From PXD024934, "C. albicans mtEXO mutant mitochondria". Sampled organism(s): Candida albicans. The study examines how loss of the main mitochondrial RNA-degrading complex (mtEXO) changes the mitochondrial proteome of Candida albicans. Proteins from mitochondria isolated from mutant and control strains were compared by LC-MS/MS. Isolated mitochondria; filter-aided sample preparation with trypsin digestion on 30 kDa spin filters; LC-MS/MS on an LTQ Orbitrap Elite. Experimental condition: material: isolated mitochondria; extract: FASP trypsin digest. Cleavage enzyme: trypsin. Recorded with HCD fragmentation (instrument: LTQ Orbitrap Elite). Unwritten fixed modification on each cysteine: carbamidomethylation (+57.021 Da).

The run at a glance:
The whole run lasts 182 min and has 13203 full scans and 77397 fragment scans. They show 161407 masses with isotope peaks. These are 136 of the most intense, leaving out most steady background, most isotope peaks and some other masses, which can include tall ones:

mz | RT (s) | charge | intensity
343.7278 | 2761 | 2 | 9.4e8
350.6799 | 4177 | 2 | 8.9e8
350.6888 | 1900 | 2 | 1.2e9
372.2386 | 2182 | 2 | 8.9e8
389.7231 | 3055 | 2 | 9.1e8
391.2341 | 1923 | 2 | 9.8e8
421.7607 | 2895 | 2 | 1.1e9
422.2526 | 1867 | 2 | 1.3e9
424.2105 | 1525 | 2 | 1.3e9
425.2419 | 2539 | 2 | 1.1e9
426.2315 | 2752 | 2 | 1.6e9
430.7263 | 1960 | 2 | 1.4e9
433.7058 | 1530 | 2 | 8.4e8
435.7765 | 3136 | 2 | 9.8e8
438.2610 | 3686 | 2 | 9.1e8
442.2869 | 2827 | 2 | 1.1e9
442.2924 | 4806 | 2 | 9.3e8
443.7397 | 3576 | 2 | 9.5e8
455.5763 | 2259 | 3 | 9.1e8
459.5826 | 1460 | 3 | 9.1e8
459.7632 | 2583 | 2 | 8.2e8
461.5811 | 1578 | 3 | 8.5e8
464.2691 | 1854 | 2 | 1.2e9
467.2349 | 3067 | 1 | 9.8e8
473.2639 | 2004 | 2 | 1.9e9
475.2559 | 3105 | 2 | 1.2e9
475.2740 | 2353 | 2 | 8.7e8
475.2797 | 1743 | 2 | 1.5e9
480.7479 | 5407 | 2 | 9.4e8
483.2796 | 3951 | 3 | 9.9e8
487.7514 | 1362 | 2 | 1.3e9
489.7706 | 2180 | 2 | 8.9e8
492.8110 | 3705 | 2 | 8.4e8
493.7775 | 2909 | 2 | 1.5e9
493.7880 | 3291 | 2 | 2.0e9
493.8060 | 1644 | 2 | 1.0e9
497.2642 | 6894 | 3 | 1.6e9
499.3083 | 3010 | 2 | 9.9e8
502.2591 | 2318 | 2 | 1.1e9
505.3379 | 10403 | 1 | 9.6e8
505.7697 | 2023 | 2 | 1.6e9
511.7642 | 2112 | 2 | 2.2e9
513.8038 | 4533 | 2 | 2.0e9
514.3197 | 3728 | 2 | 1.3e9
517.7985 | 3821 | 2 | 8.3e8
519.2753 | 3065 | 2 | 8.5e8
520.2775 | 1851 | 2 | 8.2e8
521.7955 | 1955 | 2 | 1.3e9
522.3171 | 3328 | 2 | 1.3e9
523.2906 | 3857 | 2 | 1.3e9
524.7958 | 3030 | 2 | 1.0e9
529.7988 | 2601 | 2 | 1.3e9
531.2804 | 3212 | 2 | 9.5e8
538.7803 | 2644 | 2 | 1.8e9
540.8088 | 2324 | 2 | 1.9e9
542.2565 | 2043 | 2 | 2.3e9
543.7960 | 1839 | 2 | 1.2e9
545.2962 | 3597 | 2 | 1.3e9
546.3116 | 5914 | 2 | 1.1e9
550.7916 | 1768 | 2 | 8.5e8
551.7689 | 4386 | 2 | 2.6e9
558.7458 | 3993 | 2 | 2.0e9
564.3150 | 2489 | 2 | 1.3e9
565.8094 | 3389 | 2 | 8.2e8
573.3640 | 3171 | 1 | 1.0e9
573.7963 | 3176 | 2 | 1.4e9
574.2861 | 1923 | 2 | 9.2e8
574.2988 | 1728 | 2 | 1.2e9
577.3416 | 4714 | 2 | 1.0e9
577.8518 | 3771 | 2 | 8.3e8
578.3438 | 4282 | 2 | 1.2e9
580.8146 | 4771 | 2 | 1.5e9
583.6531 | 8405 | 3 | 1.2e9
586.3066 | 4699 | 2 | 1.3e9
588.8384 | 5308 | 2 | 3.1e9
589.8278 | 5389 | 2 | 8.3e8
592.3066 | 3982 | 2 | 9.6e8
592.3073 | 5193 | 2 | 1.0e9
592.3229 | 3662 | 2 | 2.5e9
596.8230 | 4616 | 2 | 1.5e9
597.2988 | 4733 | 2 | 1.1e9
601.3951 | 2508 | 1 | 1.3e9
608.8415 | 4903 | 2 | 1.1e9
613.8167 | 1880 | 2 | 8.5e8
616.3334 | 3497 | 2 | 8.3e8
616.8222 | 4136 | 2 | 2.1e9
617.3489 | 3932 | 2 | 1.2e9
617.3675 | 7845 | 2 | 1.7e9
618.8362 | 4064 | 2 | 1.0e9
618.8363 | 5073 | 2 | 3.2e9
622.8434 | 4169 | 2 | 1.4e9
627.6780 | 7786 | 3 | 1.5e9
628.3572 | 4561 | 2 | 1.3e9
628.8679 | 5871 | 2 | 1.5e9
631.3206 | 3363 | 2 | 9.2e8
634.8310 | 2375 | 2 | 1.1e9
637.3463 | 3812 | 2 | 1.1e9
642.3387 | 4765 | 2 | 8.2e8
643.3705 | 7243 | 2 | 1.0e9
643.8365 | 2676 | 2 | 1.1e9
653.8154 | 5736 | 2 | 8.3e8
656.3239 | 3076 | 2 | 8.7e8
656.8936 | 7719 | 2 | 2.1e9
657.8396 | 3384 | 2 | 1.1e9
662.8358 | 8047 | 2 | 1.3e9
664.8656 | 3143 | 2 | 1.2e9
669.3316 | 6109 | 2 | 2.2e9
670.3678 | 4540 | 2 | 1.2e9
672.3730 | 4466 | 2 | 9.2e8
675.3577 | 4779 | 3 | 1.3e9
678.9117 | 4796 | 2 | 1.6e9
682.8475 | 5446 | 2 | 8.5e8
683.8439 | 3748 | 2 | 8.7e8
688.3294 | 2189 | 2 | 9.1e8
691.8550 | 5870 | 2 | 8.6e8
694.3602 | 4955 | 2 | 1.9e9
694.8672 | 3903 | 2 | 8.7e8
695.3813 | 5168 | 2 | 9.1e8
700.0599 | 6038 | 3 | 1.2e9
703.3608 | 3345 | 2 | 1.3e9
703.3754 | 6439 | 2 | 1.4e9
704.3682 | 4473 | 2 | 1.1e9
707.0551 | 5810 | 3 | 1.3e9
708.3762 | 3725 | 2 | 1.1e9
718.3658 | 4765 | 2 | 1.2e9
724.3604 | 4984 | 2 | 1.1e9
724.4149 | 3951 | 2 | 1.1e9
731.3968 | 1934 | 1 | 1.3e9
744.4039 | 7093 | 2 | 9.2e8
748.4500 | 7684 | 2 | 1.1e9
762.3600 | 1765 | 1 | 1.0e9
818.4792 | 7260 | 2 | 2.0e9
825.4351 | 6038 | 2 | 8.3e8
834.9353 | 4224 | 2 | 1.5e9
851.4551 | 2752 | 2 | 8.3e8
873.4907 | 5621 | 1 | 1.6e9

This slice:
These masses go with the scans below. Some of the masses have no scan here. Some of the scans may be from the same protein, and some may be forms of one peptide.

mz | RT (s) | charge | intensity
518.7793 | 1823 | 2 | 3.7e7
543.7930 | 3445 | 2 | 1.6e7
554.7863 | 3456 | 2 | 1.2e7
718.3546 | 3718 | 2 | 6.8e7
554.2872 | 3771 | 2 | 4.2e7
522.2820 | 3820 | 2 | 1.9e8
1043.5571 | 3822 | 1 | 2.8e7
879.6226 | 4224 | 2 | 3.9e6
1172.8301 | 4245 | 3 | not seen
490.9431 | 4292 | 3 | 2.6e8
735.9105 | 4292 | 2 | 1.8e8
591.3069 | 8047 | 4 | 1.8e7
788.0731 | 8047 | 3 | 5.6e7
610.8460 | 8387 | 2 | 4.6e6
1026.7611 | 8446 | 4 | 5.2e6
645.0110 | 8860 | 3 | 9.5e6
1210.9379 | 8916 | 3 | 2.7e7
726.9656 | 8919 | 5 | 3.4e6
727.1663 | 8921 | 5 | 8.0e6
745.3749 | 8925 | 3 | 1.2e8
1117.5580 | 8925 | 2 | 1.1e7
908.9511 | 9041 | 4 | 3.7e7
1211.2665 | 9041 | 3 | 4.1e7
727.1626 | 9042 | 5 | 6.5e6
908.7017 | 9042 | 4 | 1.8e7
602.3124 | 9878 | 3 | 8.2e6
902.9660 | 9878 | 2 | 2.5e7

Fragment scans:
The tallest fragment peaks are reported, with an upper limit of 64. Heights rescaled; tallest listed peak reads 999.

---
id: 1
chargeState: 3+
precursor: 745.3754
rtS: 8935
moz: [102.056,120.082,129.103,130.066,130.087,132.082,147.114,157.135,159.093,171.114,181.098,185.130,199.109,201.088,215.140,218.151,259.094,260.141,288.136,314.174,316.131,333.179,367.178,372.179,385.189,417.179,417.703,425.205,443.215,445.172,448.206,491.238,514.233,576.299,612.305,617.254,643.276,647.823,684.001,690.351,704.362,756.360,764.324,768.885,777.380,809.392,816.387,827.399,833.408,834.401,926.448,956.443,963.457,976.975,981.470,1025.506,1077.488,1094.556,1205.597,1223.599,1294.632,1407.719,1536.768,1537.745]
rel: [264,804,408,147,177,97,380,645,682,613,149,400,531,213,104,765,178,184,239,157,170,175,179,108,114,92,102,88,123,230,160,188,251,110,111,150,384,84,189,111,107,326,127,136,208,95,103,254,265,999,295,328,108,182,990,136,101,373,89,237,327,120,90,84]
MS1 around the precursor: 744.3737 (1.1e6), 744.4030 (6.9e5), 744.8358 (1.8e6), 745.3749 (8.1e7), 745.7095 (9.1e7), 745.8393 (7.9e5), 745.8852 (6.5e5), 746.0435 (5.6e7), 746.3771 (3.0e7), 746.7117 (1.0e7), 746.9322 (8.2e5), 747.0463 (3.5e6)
Possible sequences: {"LAPTWEELAEIFGSNKDDAK": "confident, 99%"}
From: protein disulfide-isomerase (PDI1, A0A1D8PR99)
Annotation: immonium E (102.06); immonium F (120.08); y_1-H2O (129.10); y_1-NH3 (130.09); y_1 (147.11); a_2 (157.14); immonium W (159.09); internal PT-CO (171.11); internal PT-H2O (181.10); b_2 (185.13); internal PT (199.11); internal AE (201.09); y_2 (218.15); internal EE (259.09); internal TW-CO (260.14); internal TW (288.14); internal ELA (314.17); internal WE (316.13); y_3 (333.18); internal PTW-H2O (367.18); internal EEL (372.18); internal PTW (385.19); internal TWE (417.18); y_8++ (417.70); internal EELA (443.22); internal WEE (445.17); y_4 (448.21); y_9++ (491.24); internal PTWE (514.23); y_5 (576.30); y_11++ (612.31); internal PTWEE (643.28); y_12++ (647.82); y_18+++ (684.00); y_6 (690.35); y_13++ (704.36); internal PTWEEL (756.36); y_14++ (768.89); y_7 (777.38); b_7-H2O (809.39); y_8-H2O (816.39); b_7 (827.40); y_15++ (833.41); y_8 (834.40); y_16++ (926.45); y_9-H2O (963.46); y_17++ (976.98); y_9 (981.47); y_18++ (1025.51); y_10 (1094.56); y_11-H2O (1205.60); y_11 (1223.60); y_12 (1294.63); y_13 (1407.72); y_14 (1536.77)

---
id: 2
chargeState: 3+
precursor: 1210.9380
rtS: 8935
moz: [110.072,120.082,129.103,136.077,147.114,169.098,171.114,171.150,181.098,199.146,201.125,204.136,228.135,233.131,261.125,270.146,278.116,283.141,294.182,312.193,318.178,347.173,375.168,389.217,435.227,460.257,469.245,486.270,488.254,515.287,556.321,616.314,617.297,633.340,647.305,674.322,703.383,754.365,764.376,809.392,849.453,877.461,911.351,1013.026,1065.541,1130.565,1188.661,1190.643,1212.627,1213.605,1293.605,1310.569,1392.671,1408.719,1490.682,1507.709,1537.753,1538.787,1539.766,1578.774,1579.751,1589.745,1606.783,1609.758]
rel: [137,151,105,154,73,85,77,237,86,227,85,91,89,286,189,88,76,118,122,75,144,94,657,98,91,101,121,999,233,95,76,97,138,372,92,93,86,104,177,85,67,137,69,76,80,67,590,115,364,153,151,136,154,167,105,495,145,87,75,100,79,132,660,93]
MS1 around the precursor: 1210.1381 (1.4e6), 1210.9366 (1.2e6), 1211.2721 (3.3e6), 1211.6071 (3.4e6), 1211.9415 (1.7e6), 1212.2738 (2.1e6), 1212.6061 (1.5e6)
Possible sequences: {"VVVADIDHTNNDVDVPYNIEGYPTLLMFPANGK": "confident, 99%"}
From: protein disulfide-isomerase (PDI1, A0A1D8PR99)
Annotation: immonium H (110.07); immonium F (120.08); y_1-H2O (129.10); immonium Y (136.08); y_1 (147.11); internal PA (169.10); internal VA (171.11); a_2 (171.15); b_2 (199.15); y_2 (204.14); internal NI (228.14); internal PY-CO (233.13); internal PY (261.13); internal YN (278.12); internal PAN (283.14); internal PTL-H2O (294.18); internal PTL (312.19); y_3 (318.18); internal PYN (375.17); y_4 (389.22); y_5-NH3 (469.25); y_5 (486.27); internal PYNI (488.25); internal PTLLM (556.32); y_6-NH3 (616.31); internal PYNIE (617.30); y_6 (633.34); b_12++ (647.31); internal PYNIEG (674.32); b_14++ (754.37); y_7 (764.38); b_8 (849.45); y_8 (877.46); y_18++ (1013.03); y_11 (1188.66); b_12 (1293.61); b_13 (1392.67); y_13 (1408.72); b_14-NH3 (1490.68); b_14 (1507.71); y_14 (1537.75); b_15-NH3 (1589.75); b_15 (1606.78)

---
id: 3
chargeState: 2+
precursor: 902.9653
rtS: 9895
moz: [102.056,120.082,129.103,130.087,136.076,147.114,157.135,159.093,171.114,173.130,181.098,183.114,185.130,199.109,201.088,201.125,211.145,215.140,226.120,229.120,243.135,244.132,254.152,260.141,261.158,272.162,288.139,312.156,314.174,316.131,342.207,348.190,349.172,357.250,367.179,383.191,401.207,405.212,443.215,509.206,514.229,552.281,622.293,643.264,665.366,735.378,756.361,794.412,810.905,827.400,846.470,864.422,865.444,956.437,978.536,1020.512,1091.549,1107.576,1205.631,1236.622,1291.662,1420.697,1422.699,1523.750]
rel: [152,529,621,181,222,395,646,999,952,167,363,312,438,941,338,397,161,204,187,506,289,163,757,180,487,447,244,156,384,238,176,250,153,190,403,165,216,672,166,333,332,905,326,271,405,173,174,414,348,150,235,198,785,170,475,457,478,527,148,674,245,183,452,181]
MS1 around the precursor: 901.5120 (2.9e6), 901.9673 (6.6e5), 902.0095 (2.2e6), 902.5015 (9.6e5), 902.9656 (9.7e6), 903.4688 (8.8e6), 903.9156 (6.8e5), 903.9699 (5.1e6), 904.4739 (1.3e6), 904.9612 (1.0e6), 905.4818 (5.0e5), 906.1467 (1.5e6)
Compared with scan 1, the neutral mass is about 429.19 Da lighter. The peaks in common include scan 1's b_2, b_7 and y_1. Shifted by that mass: scan 1's y_6 to 261.16 (y_2 here), y_7 to 348.19 (y_3 here), y_8 to 405.21 (y_4 here), y_9 to 552.28 (y_5 here), y_10 to 665.37 (y_6 here).
Possible sequences: {"LAPTWEELAEIFGSNK": "confident, 99%"}
From: protein disulfide-isomerase (PDI1, A0A1D8PR99)
Annotation: immonium E (102.06); immonium F (120.08); y_1-H2O (129.10); y_1-NH3 (130.09); y_1 (147.11); a_2 (157.14); immonium W (159.09); internal PT-CO (171.11); internal PT-H2O (181.10); b_2 (185.13); internal PT (199.11); internal AE (201.09); internal EL-CO (215.14); internal EL (243.14); y_2-NH3 (244.13); internal TW-CO (260.14); y_2 (261.16); internal TW (288.14); internal ELA (314.17); internal WE (316.13); y_3 (348.19); y_4 (405.21); internal EELA (443.22); y_5 (552.28); y_6 (665.37); internal PTWEEL (756.36); y_7 (794.41); y_14++ (810.91); b_7 (827.40); y_8 (865.44); y_9 (978.54); y_10 (1107.58); y_11 (1236.62); y_12 (1422.70); y_13 (1523.75)

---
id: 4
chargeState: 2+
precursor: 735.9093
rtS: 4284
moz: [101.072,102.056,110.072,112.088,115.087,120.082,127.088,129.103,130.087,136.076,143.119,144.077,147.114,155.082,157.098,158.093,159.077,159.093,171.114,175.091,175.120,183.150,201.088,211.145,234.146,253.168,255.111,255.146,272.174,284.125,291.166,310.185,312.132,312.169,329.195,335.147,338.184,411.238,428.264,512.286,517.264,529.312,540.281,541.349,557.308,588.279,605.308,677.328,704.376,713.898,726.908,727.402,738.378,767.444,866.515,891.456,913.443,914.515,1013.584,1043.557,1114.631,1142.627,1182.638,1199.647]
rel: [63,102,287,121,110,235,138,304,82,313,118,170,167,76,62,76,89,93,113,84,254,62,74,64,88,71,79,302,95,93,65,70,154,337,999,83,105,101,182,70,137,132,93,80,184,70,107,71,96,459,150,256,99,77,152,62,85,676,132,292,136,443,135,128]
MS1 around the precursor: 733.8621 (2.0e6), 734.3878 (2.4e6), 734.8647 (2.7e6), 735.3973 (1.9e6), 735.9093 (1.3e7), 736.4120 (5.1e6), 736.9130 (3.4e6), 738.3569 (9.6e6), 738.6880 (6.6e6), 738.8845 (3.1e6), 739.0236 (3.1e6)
Possible sequences: {"TGIREPIVFEGPR": "confident, 99%"}
From: protein disulfide-isomerase (PDI1, A0A1D8PR99)
Annotation: immonium E (102.06); immonium R-NH3 (112.09); immonium F (120.08); internal GP-CO (127.09); internal GI-CO (143.12); internal GP (155.08); y_1-NH3 (158.09); b_2 (159.08); internal GI (171.11); y_1 (175.12); internal PI-CO (183.15); internal PI (211.15); y_2-NH3 (255.15); y_2 (272.17); internal EGP (284.13); y_3-NH3 (312.17); y_3 (329.20); b_4-NH3 (411.24); b_4 (428.26); a_5 (529.31); b_5-NH3 (540.28); b_5 (557.31); y_5-NH3 (588.28); y_5 (605.31); y_6 (704.38); prec-H2O++ (726.91); prec-NH3++ (727.40); b_7 (767.44); b_8 (866.52); y_8 (914.52); b_9 (1013.58); y_9 (1043.56); a_10 (1114.63); b_10 (1142.63); b_11 (1199.65)

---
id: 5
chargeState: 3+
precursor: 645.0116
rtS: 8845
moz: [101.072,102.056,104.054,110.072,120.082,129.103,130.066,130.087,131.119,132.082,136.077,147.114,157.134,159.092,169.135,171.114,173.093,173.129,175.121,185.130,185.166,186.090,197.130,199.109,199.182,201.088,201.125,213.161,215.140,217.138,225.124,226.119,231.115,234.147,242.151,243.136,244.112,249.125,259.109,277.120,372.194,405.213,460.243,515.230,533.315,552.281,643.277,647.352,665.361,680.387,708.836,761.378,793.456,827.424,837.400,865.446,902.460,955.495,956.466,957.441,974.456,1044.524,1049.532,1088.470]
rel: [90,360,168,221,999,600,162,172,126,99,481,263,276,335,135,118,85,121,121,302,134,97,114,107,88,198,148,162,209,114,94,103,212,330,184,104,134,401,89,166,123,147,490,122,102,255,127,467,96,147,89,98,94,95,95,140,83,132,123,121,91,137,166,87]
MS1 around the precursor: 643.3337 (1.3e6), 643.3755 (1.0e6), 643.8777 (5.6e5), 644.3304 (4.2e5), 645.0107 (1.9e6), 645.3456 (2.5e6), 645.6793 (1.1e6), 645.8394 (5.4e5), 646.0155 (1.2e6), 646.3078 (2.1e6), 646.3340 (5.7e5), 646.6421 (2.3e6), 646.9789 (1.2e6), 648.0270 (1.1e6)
Compared with scan 3, the neutral mass is about 128.10 Da heavier. Shared peaks include scan 3's y_1, y_4, y_5, y_6 and y_8. Moved by the same mass: scan 3's b_7 to 955.50 (b_8 here).
Possible sequences: {"KLAPTWEELAEIFGSNK": "fairly confident, 90%"}
From: protein disulfide-isomerase (PDI1, A0A1D8PR99)
Annotation: immonium E (102.06); immonium F (120.08); y_1-H2O (129.10); y_1-NH3 (130.09); y_1 (147.11); immonium W (159.09); b_4-NH3++ (197.13); y_4 (405.21); y_5 (552.28); internal PTWEE (643.28); y_6-H2O (647.35); y_6 (665.36); b_6-NH3 (680.39); y_8 (865.45); b_8 (955.50)

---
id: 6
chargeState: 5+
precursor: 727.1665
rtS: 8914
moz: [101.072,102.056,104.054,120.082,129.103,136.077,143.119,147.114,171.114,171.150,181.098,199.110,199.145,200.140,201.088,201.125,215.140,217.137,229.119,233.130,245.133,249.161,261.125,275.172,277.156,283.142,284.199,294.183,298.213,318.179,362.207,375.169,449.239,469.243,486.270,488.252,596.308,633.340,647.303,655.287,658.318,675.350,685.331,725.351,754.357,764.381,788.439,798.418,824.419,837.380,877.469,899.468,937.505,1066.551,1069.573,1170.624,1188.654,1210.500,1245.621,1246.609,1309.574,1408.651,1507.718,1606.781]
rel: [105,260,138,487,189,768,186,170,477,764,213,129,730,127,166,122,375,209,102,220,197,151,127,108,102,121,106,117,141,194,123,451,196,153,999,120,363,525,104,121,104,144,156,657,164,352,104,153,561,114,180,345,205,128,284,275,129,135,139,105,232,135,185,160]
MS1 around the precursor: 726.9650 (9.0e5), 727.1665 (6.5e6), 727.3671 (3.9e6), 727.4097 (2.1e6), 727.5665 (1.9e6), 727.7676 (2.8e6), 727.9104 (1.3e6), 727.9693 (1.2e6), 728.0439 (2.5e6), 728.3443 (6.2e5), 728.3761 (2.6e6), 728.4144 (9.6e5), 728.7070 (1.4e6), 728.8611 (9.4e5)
Possible sequences: {"VVVADIDHTNNDVDVPYNIEGYPTLLMFPANGK as its M+1 isotope": "fairly confident, 85%", "none of these": "doubtful, 15%"}
From: protein disulfide-isomerase (PDI1, A0A1D8PR99)
Annotation: immonium E (102.06); immonium M (104.05); immonium F (120.08); y_1-H2O (129.10); immonium Y (136.08); internal VA-CO (143.12); y_1 (147.11); internal VA (171.11); a_2 (171.15); internal PT-H2O (181.10); internal PT (199.11); b_2 (199.15); internal DI-CO (201.13); internal TL (215.14); internal LM-CO (217.14); internal DI (229.12); internal PY-CO (233.13); internal LM (245.13); internal PY (261.13); internal PAN (283.14); b_3 (298.21); y_3 (318.18); internal PYN (375.17); y_5-NH3 (469.24); y_5 (486.27); internal PYNI (488.25); y_6 (633.34); b_14++ (754.36); y_7 (764.38); y_8 (877.47); y_11 (1188.65); b_14 (1507.72); b_15 (1606.78)

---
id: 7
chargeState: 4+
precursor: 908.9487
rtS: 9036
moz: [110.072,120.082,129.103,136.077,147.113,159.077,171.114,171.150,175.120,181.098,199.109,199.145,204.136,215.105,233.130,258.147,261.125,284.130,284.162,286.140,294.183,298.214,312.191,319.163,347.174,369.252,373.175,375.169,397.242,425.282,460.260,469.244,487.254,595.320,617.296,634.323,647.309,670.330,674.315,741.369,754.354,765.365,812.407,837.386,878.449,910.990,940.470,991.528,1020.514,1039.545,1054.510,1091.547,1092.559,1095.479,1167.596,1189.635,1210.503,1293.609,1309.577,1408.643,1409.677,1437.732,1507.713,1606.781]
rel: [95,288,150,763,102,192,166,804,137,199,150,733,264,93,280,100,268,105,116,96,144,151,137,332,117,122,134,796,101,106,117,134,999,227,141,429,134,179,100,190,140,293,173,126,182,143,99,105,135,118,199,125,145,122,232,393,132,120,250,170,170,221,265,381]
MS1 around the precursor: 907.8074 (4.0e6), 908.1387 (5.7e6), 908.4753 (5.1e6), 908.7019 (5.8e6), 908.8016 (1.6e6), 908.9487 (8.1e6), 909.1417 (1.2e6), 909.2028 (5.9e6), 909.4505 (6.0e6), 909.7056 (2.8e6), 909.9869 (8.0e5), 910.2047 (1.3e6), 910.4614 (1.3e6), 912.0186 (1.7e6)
Possible sequences: {"VVVADIDHTNNDVDVPYNIEGYPTLLMFPAN(deam)GK as its M+1 isotope": "fairly confident, 90%"}
From: protein disulfide-isomerase (PDI1, A0A1D8PR99)
Annotation: immonium H (110.07); immonium F (120.08); y_1-H2O (129.10); immonium Y (136.08); y_1 (147.11); internal VA (171.11); a_2 (171.15); internal PT-H2O (181.10); internal PT (199.11); b_2 (199.15); y_2 (204.14); internal DV (215.11); internal PY-CO (233.13); internal PY (261.13); internal VAD (286.14); internal PTL-H2O (294.18); b_3 (298.21); internal PTL (312.19); y_3 (319.16); b_4 (369.25); y_4-NH3 (373.18); internal PYN (375.17); y_5 (487.25); y_11++ (595.32); y_6-NH3 (617.30); y_6 (634.32); b_12++ (647.31); internal PYNIEG (674.32); b_14++ (754.35); y_7 (765.37); y_8 (878.45); y_9 (991.53); y_11 (1189.64); b_12 (1293.61); b_14 (1507.71); b_15 (1606.78)

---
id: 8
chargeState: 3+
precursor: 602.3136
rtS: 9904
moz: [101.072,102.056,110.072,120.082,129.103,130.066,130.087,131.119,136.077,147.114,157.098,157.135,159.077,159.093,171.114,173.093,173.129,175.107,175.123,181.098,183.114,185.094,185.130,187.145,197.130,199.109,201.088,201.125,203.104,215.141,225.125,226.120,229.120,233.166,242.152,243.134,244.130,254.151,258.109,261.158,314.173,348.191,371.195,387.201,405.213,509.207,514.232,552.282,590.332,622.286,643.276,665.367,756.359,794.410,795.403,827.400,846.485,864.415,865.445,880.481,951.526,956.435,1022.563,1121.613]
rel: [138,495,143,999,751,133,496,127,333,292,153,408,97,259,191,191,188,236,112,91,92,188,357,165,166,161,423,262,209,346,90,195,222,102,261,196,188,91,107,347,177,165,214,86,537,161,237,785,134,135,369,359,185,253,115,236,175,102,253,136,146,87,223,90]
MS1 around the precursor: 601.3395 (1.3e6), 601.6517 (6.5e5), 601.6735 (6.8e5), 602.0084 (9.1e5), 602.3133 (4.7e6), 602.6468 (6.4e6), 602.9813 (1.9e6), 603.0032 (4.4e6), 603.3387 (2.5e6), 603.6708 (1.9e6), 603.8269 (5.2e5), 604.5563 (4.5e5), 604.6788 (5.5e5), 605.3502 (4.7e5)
Same neutral mass as scan 3, in a different charge state and at about the same time. Shared peaks include that scan's y_1, y_2, y_3, y_4, y_5, y_6, y_7 and y_8.
Possible sequences: {"LAPTWEELAEIFGSNK": "confident, 99%"}
From: protein disulfide-isomerase (PDI1, A0A1D8PR99)
Annotation: immonium E (102.06); immonium F (120.08); y_1-H2O (129.10); y_1-NH3 (130.09); y_1 (147.11); a_2 (157.14); immonium W (159.09); b_2 (185.13); y_2-NH3 (244.13); y_2 (261.16); internal ELA (314.17); y_3 (348.19); y_4-H2O (387.20); y_4 (405.21); internal PTWE (514.23); y_5 (552.28); internal PTWEE (643.28); y_6 (665.37); internal PTWEEL (756.36); y_7 (794.41); b_7 (827.40); y_8 (865.45)

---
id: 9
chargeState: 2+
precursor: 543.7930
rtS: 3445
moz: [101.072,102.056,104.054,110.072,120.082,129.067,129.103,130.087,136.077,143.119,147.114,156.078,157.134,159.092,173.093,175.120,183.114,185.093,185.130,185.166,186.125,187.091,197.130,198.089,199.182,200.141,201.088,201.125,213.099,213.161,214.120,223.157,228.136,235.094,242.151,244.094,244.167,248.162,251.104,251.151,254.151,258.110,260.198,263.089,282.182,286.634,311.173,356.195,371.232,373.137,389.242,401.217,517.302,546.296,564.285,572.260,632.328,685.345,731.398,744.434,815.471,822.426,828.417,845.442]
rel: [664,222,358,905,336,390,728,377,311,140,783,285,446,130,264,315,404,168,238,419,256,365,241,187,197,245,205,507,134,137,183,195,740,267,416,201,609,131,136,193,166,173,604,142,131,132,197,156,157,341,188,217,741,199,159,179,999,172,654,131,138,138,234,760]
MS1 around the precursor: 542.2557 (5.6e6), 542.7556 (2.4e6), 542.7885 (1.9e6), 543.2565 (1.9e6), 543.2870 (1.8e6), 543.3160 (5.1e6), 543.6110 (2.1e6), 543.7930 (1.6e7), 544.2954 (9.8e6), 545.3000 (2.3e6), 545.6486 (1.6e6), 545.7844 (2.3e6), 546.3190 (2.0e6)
Possible sequences: {"GALNVDGAELK": "fairly confident, 90%"}
From: protein disulfide-isomerase (PDI1, A0A1D8PR99)
Annotation: a_2 (101.07); immonium E (102.06); b_2 (129.07); y_1-H2O (129.10); y_1-NH3 (130.09); y_1 (147.11); b_3 (242.15); internal DGA (244.09); internal GAE (258.11); y_2 (260.20); b_4 (356.20); y_3-H2O (371.23); internal DGAE (373.14); y_3 (389.24); y_5 (517.30); y_6 (632.33); y_7 (731.40); y_8-NH3 (828.42); y_8 (845.44)

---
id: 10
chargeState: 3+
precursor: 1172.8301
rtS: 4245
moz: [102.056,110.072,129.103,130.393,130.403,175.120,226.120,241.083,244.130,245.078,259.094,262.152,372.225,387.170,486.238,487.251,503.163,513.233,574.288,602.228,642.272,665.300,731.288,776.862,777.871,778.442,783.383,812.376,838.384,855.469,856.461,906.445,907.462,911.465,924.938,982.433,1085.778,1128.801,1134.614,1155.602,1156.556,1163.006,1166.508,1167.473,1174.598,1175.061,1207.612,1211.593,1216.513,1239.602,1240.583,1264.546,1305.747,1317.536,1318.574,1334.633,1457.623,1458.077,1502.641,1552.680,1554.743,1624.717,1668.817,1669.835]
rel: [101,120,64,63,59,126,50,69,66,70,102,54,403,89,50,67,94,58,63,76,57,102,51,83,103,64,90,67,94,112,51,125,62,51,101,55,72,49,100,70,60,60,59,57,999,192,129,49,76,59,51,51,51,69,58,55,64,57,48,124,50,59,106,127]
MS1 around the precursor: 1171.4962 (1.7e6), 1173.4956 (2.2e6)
Possible sequences: {"EDEEVEEEKEEEEEEAPVEDKENVEHDEL as its M+2 isotope": "fairly confident, 90%"}
From: protein disulfide-isomerase (PDI1, A0A1D8PR99)
Annotation: a_1 (102.06); immonium H (110.07); b_2 (245.08); b_4 (503.16); y_4 (513.23); b_5 (602.23); y_5 (642.27); y_13++ (776.86); y_14++ (812.38)

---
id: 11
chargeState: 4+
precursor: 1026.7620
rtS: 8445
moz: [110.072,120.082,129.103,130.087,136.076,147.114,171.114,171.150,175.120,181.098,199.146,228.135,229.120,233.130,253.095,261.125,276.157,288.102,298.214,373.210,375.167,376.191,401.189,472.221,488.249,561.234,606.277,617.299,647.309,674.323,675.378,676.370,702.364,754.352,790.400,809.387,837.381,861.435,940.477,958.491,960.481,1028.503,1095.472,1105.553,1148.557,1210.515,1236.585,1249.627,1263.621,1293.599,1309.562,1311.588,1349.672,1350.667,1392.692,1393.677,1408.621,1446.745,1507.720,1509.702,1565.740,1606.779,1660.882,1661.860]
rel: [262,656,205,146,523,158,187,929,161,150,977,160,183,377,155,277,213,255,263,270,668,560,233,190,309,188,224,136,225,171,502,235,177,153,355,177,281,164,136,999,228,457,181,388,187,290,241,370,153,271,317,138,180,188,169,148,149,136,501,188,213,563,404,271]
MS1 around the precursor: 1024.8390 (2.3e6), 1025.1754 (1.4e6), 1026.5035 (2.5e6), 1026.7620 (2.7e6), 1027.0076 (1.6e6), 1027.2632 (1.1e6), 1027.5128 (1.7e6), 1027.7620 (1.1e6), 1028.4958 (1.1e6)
Possible sequences: {"VVVADIDHTNNDVDVPYNIEGYPTLLMFPAN(deam)GKVDEK as its M+1 isotope": "fairly confident, 90%"}
From: protein disulfide-isomerase (PDI1, A0A1D8PR99)
Annotation: immonium H (110.07); immonium F (120.08); y_1-H2O (129.10); y_1-NH3 (130.09); immonium Y (136.08); y_1 (147.11); internal VA (171.11); a_2 (171.15); b_2 (199.15); internal NI (228.14); internal DI (229.12); internal PY-CO (233.13); internal DH (253.10); internal PY (261.13); y_2 (276.16); b_3 (298.21); internal PYN (375.17); y_13+++ (488.25); internal PYNIE (617.30); b_12++ (647.31); y_6 (675.38); b_14++ (754.35); y_7 (790.40); y_8 (861.44); y_9-H2O (940.48); y_9 (958.49); y_10 (1105.55); y_11 (1236.59); b_12 (1293.60); y_12 (1349.67); y_12 iso1 (1350.67); b_13 (1392.69); b_14 (1507.72); b_15 (1606.78); y_15 (1660.88)

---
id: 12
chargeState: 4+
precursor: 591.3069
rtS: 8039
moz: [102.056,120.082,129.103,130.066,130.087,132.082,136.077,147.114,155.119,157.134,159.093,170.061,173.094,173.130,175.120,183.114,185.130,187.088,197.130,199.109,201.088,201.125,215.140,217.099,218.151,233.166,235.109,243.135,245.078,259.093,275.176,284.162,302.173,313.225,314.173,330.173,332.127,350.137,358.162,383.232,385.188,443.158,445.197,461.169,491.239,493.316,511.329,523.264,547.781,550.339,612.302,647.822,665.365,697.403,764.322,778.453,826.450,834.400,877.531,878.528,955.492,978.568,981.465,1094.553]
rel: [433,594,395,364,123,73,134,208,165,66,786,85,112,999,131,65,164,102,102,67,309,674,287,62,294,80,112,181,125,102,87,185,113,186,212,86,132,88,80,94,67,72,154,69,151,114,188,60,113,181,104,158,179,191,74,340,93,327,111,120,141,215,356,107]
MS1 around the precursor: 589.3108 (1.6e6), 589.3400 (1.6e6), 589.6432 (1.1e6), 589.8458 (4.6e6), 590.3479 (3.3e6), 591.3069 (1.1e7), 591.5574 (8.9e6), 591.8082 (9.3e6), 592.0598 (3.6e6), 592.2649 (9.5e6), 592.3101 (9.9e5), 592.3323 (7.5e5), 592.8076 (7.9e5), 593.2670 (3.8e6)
Against scan 1, the neutral mass is about 128.09 Da heavier. The peaks in common include scan 1's y_1, y_2, y_8, y_9, y_9++, y_10, y_11++ and y_12++. Moved by the same mass: scan 1's b_2 to 313.23 (b_3 here), b_7 to 955.49 (b_8 here).
Possible sequences: {"KLAPTWEELAEIFGSNKDDAK": "confident, 99%"}
From: protein disulfide-isomerase (PDI1, A0A1D8PR99)
Annotation: immonium E (102.06); immonium F (120.08); y_1-H2O (129.10); y_1-NH3 (130.09); y_1 (147.11); internal LA-CO (157.13); immonium W (159.09); internal AE-CO (173.09); internal LA (185.13); b_4-NH3++ (197.13); internal PT (199.11); internal AE (201.09); y_2-NH3 (201.13); internal EL-CO (215.14); y_2 (218.15); internal EL (243.14); internal EE (259.09); b_3 (313.23); internal ELA (314.17); internal LAPT (383.23); internal PTW (385.19); y_9++ (491.24); b_5-H2O (493.32); b_5 (511.33); y_10++ (547.78); y_11++ (612.30); y_12++ (647.82); b_6 (697.40); b_7 (826.45); y_8 (834.40); b_8 (955.49); y_9 (981.47); y_10 (1094.55)
Likely interfering peptide: SLTVLDYLVR (2+, m/z 589.85): y_1 (175.12); b_3 (302.17); y_4 (550.34); y_5 (665.37); y_6 (778.45); y_8 (978.57)

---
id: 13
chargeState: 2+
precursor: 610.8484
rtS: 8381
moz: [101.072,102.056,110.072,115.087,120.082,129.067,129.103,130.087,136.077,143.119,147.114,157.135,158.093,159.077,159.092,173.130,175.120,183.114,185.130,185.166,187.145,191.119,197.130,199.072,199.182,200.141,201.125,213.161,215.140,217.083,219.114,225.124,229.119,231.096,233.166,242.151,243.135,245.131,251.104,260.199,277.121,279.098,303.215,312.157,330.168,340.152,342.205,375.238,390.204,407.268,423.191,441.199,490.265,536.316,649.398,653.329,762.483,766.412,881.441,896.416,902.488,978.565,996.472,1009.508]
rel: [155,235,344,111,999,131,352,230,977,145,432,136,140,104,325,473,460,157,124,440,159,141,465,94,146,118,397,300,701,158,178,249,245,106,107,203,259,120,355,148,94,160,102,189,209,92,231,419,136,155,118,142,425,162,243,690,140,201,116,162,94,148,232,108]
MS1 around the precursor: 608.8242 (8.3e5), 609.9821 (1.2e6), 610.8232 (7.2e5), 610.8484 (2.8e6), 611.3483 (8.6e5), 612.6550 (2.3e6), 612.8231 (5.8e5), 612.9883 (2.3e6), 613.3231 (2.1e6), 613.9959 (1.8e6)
Possible sequences: {"ELDTLIEFIK": "confident, 99%"}
From: protein disulfide-isomerase (PDI1, A0A1D8PR99)
Annotation: a_1 (102.06); immonium F (120.08); y_1-H2O (129.10); y_1-NH3 (130.09); y_1 (147.11); a_2 (215.14); b_2-H2O (225.12); b_2 (243.14); y_2 (260.20); a_3 (330.17); b_3-H2O (340.15); internal IEF (390.20); y_3 (407.27); b_4-H2O (441.20); y_4 (536.32); y_5 (649.40); y_6 (762.48); y_8 (978.57)

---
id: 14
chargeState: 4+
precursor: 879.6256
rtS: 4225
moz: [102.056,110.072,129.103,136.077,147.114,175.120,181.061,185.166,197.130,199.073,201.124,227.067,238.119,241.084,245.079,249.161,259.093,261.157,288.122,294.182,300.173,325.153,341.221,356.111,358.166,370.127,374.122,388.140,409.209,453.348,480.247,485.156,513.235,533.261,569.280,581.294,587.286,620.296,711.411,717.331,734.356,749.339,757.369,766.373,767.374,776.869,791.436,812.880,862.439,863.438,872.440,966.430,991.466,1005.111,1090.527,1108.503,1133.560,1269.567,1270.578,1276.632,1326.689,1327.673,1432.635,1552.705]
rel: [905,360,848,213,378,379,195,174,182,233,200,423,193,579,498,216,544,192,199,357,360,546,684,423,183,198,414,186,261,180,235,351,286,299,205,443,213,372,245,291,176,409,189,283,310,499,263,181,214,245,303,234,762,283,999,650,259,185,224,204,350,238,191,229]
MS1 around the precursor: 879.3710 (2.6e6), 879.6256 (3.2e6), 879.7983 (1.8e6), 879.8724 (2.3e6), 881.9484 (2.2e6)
Possible sequences: {"EDEEVEEEKEEEEEEAPVEDKENVEHDEL as its M+1 isotope": "tentative, 60%", "none of these": "tentative, 40%"}
From: protein disulfide-isomerase (PDI1, A0A1D8PR99), if the peptide is right
Annotation: a_1 (102.06); immonium H (110.07); b_2-H2O (227.07); b_2 (245.08); b_3-H2O (356.11); y_3-H2O (358.17); internal EEE-H2O (370.13); b_3 (374.12); internal EEE (388.14); b_4-H2O (485.16); y_4 (513.24); y_13++ (776.87); y_8-H2O (966.43)

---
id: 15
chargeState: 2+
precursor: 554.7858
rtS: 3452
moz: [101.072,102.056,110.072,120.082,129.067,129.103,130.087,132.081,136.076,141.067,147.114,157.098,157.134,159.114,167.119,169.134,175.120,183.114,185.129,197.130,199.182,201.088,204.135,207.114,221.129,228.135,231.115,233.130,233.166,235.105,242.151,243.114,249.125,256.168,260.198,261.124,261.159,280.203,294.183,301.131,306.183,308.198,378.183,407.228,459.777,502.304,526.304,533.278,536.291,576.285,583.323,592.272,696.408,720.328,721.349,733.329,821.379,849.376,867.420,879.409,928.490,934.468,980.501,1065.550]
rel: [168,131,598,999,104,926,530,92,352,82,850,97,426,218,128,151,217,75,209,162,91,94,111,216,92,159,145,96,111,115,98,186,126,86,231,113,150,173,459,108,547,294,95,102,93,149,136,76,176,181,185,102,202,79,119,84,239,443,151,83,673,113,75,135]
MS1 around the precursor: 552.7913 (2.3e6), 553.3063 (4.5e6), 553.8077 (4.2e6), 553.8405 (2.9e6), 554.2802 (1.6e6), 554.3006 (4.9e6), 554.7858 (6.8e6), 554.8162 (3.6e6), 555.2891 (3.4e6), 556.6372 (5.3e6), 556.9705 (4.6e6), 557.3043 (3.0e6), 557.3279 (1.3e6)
Against scan 9, this peptide measures about 21.99 Da heavier. Recurring here: that scan's b_2, b_3, y_1 and y_2. Moved by the same mass: that scan's y_8 to 867.42.
Possible sequences: {"GALNVDGAELK, carrying a sodium ion in place of a proton (+21.982 Da) at an undetermined site": "fairly confident, 90%"}
From: protein disulfide-isomerase (PDI1, A0A1D8PR99)
Annotation: a_2 (101.07); immonium E (102.06); b_2 (129.07); y_1-H2O (129.10); y_1-NH3 (130.09); y_1 (147.11); b_3 (242.15); y_2 (260.20); b_6 (592.27); b_8 (720.33); a_9 (821.38); b_9 (849.38); y_8 (867.42); y_9 (980.50)

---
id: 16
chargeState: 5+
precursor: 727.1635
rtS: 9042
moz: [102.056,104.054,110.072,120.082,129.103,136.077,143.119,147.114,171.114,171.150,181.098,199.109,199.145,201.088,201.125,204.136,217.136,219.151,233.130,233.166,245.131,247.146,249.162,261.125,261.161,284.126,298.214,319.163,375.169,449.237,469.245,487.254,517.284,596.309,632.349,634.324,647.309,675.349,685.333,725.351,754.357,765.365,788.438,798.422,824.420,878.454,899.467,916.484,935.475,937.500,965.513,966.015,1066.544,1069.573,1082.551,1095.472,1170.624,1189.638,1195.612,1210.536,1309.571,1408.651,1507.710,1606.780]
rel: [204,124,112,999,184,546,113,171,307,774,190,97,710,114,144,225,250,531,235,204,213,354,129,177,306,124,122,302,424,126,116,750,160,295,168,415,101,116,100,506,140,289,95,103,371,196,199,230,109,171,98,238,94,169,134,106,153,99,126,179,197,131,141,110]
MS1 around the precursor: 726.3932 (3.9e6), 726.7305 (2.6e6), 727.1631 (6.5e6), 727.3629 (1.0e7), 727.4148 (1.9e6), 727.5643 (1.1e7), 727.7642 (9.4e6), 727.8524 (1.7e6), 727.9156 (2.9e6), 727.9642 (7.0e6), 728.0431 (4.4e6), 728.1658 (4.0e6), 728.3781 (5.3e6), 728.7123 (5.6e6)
Relative to scan 2, this peptide measures about 0.99 Da heavier. The peaks in common include that scan's b_2, b_12++, b_14, b_14++, b_15, y_1 and y_2. Shifted by that mass: that scan's y_3 to 319.16, y_5 to 487.25, y_6 to 634.32, y_7 to 765.37, y_8 to 878.45.
Possible sequences: {"VVVADIDHTNNDVDVPYNIEGYPTLLMFPAN(deam)GK": "fairly confident, 90%"}
From: protein disulfide-isomerase (PDI1, A0A1D8PR99)
Annotation: immonium E (102.06); immonium M (104.05); immonium H (110.07); immonium F (120.08); y_1-H2O (129.10); immonium Y (136.08); internal VA-CO (143.12); y_1 (147.11); internal VA (171.11); a_2 (171.15); internal PT-H2O (181.10); internal PT (199.11); b_2 (199.15); y_2 (204.14); internal LM-CO (217.14); internal PY-CO (233.13); internal LM (245.13); internal PY (261.13); internal PAN(deam) (284.13); b_3 (298.21); y_3 (319.16); internal PYN (375.17); y_5 (487.25); y_6 (634.32); b_12++ (647.31); b_14++ (754.36); y_7 (765.37); y_8 (878.45); y_11 (1189.64); b_14 (1507.71); b_15 (1606.78)

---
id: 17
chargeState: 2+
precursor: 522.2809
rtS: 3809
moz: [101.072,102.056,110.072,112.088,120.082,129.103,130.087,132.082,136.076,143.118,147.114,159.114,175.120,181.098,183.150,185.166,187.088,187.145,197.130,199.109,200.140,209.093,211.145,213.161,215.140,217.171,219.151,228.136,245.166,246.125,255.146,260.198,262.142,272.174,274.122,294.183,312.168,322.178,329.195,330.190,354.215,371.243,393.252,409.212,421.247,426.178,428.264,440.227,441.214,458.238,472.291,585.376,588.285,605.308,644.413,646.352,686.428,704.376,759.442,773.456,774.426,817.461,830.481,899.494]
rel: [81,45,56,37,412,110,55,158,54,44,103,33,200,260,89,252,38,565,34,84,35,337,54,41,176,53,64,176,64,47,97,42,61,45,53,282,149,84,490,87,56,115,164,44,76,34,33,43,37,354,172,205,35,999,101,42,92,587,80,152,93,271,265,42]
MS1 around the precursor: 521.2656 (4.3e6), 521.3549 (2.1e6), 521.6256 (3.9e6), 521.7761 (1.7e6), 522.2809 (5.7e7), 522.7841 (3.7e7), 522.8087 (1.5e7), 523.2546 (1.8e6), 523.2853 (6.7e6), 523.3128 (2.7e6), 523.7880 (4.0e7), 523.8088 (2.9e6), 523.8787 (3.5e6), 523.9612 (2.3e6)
Compared with scan 4, this peptide measures about 427.26 Da lighter. The peaks in common include that scan's y_1, y_2, y_3, y_5 and y_6.
Possible sequences: {"EPIVFEGPR": "confident, 99%"}
From: protein disulfide-isomerase (PDI1, A0A1D8PR99)
Annotation: a_1 (102.06); immonium R-NH3 (112.09); immonium F (120.08); y_1 (175.12); internal PI-CO (183.15); internal IV-CO (185.17); a_2 (199.11); b_2-H2O (209.09); internal PI (211.15); internal IV (213.16); y_2-NH3 (255.15); y_2 (272.17); y_3-NH3 (312.17); b_3-H2O (322.18); y_3 (329.20); b_4-H2O (421.25); y_4-H2O (440.23); y_4-NH3 (441.21); y_4 (458.24); y_5-NH3 (588.29); y_5 (605.31); y_6 (704.38); y_7 (817.46)

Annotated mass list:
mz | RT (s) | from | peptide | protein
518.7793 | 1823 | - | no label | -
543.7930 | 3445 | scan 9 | GALNVDGAELK | PDI1
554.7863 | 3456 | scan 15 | GALNVDGAELK, carrying a sodium ion in place of a proton (+21.982 Da) at an undetermined site | PDI1
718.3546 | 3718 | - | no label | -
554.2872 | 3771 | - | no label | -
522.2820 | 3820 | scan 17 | EPIVFEGPR | PDI1
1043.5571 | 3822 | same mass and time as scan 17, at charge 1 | EPIVFEGPR | PDI1
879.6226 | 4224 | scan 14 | EDEEVEEEKEEEEEEAPVEDKENVEHDEL as its M+1 isotope (uncertain) | PDI1, if the peptide is right
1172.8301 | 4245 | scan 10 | EDEEVEEEKEEEEEEAPVEDKENVEHDEL as its M+2 isotope | PDI1
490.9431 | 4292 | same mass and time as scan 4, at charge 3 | TGIREPIVFEGPR | PDI1
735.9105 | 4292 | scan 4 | TGIREPIVFEGPR | PDI1
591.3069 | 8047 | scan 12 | KLAPTWEELAEIFGSNKDDAK | PDI1
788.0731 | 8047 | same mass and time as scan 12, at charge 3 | KLAPTWEELAEIFGSNKDDAK | PDI1
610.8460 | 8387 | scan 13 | ELDTLIEFIK | PDI1
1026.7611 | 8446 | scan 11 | VVVADIDHTNNDVDVPYNIEGYPTLLMFPAN(deam)GKVDEK as its M+1 isotope | PDI1
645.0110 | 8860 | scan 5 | KLAPTWEELAEIFGSNK | PDI1
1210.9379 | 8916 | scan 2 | VVVADIDHTNNDVDVPYNIEGYPTLLMFPANGK | PDI1
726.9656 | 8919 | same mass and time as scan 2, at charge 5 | VVVADIDHTNNDVDVPYNIEGYPTLLMFPANGK | PDI1
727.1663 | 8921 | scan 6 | VVVADIDHTNNDVDVPYNIEGYPTLLMFPANGK as its M+1 isotope | PDI1
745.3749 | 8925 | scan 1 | LAPTWEELAEIFGSNKDDAK | PDI1
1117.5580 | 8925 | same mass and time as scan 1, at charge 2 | LAPTWEELAEIFGSNKDDAK | PDI1
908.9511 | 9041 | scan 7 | VVVADIDHTNNDVDVPYNIEGYPTLLMFPAN(deam)GK as its M+1 isotope | PDI1
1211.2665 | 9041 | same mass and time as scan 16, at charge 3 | VVVADIDHTNNDVDVPYNIEGYPTLLMFPAN(deam)GK | PDI1
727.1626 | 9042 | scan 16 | VVVADIDHTNNDVDVPYNIEGYPTLLMFPAN(deam)GK | PDI1
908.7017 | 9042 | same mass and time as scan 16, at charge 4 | VVVADIDHTNNDVDVPYNIEGYPTLLMFPAN(deam)GK | PDI1
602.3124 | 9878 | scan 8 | LAPTWEELAEIFGSNK | PDI1
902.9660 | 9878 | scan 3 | LAPTWEELAEIFGSNK | PDI1

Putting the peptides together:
- Scans 1, 2, 3, 4, 5, 6, 7, 8, 9, 10, 11, 12, 13, 15, 16 and 17: 11 peptides of protein disulfide-isomerase (PDI1, A0A1D8PR99). These scans cover residues 427-507, 510-520 and 531-559 of its 559 residues. Scan 14 may belong here too.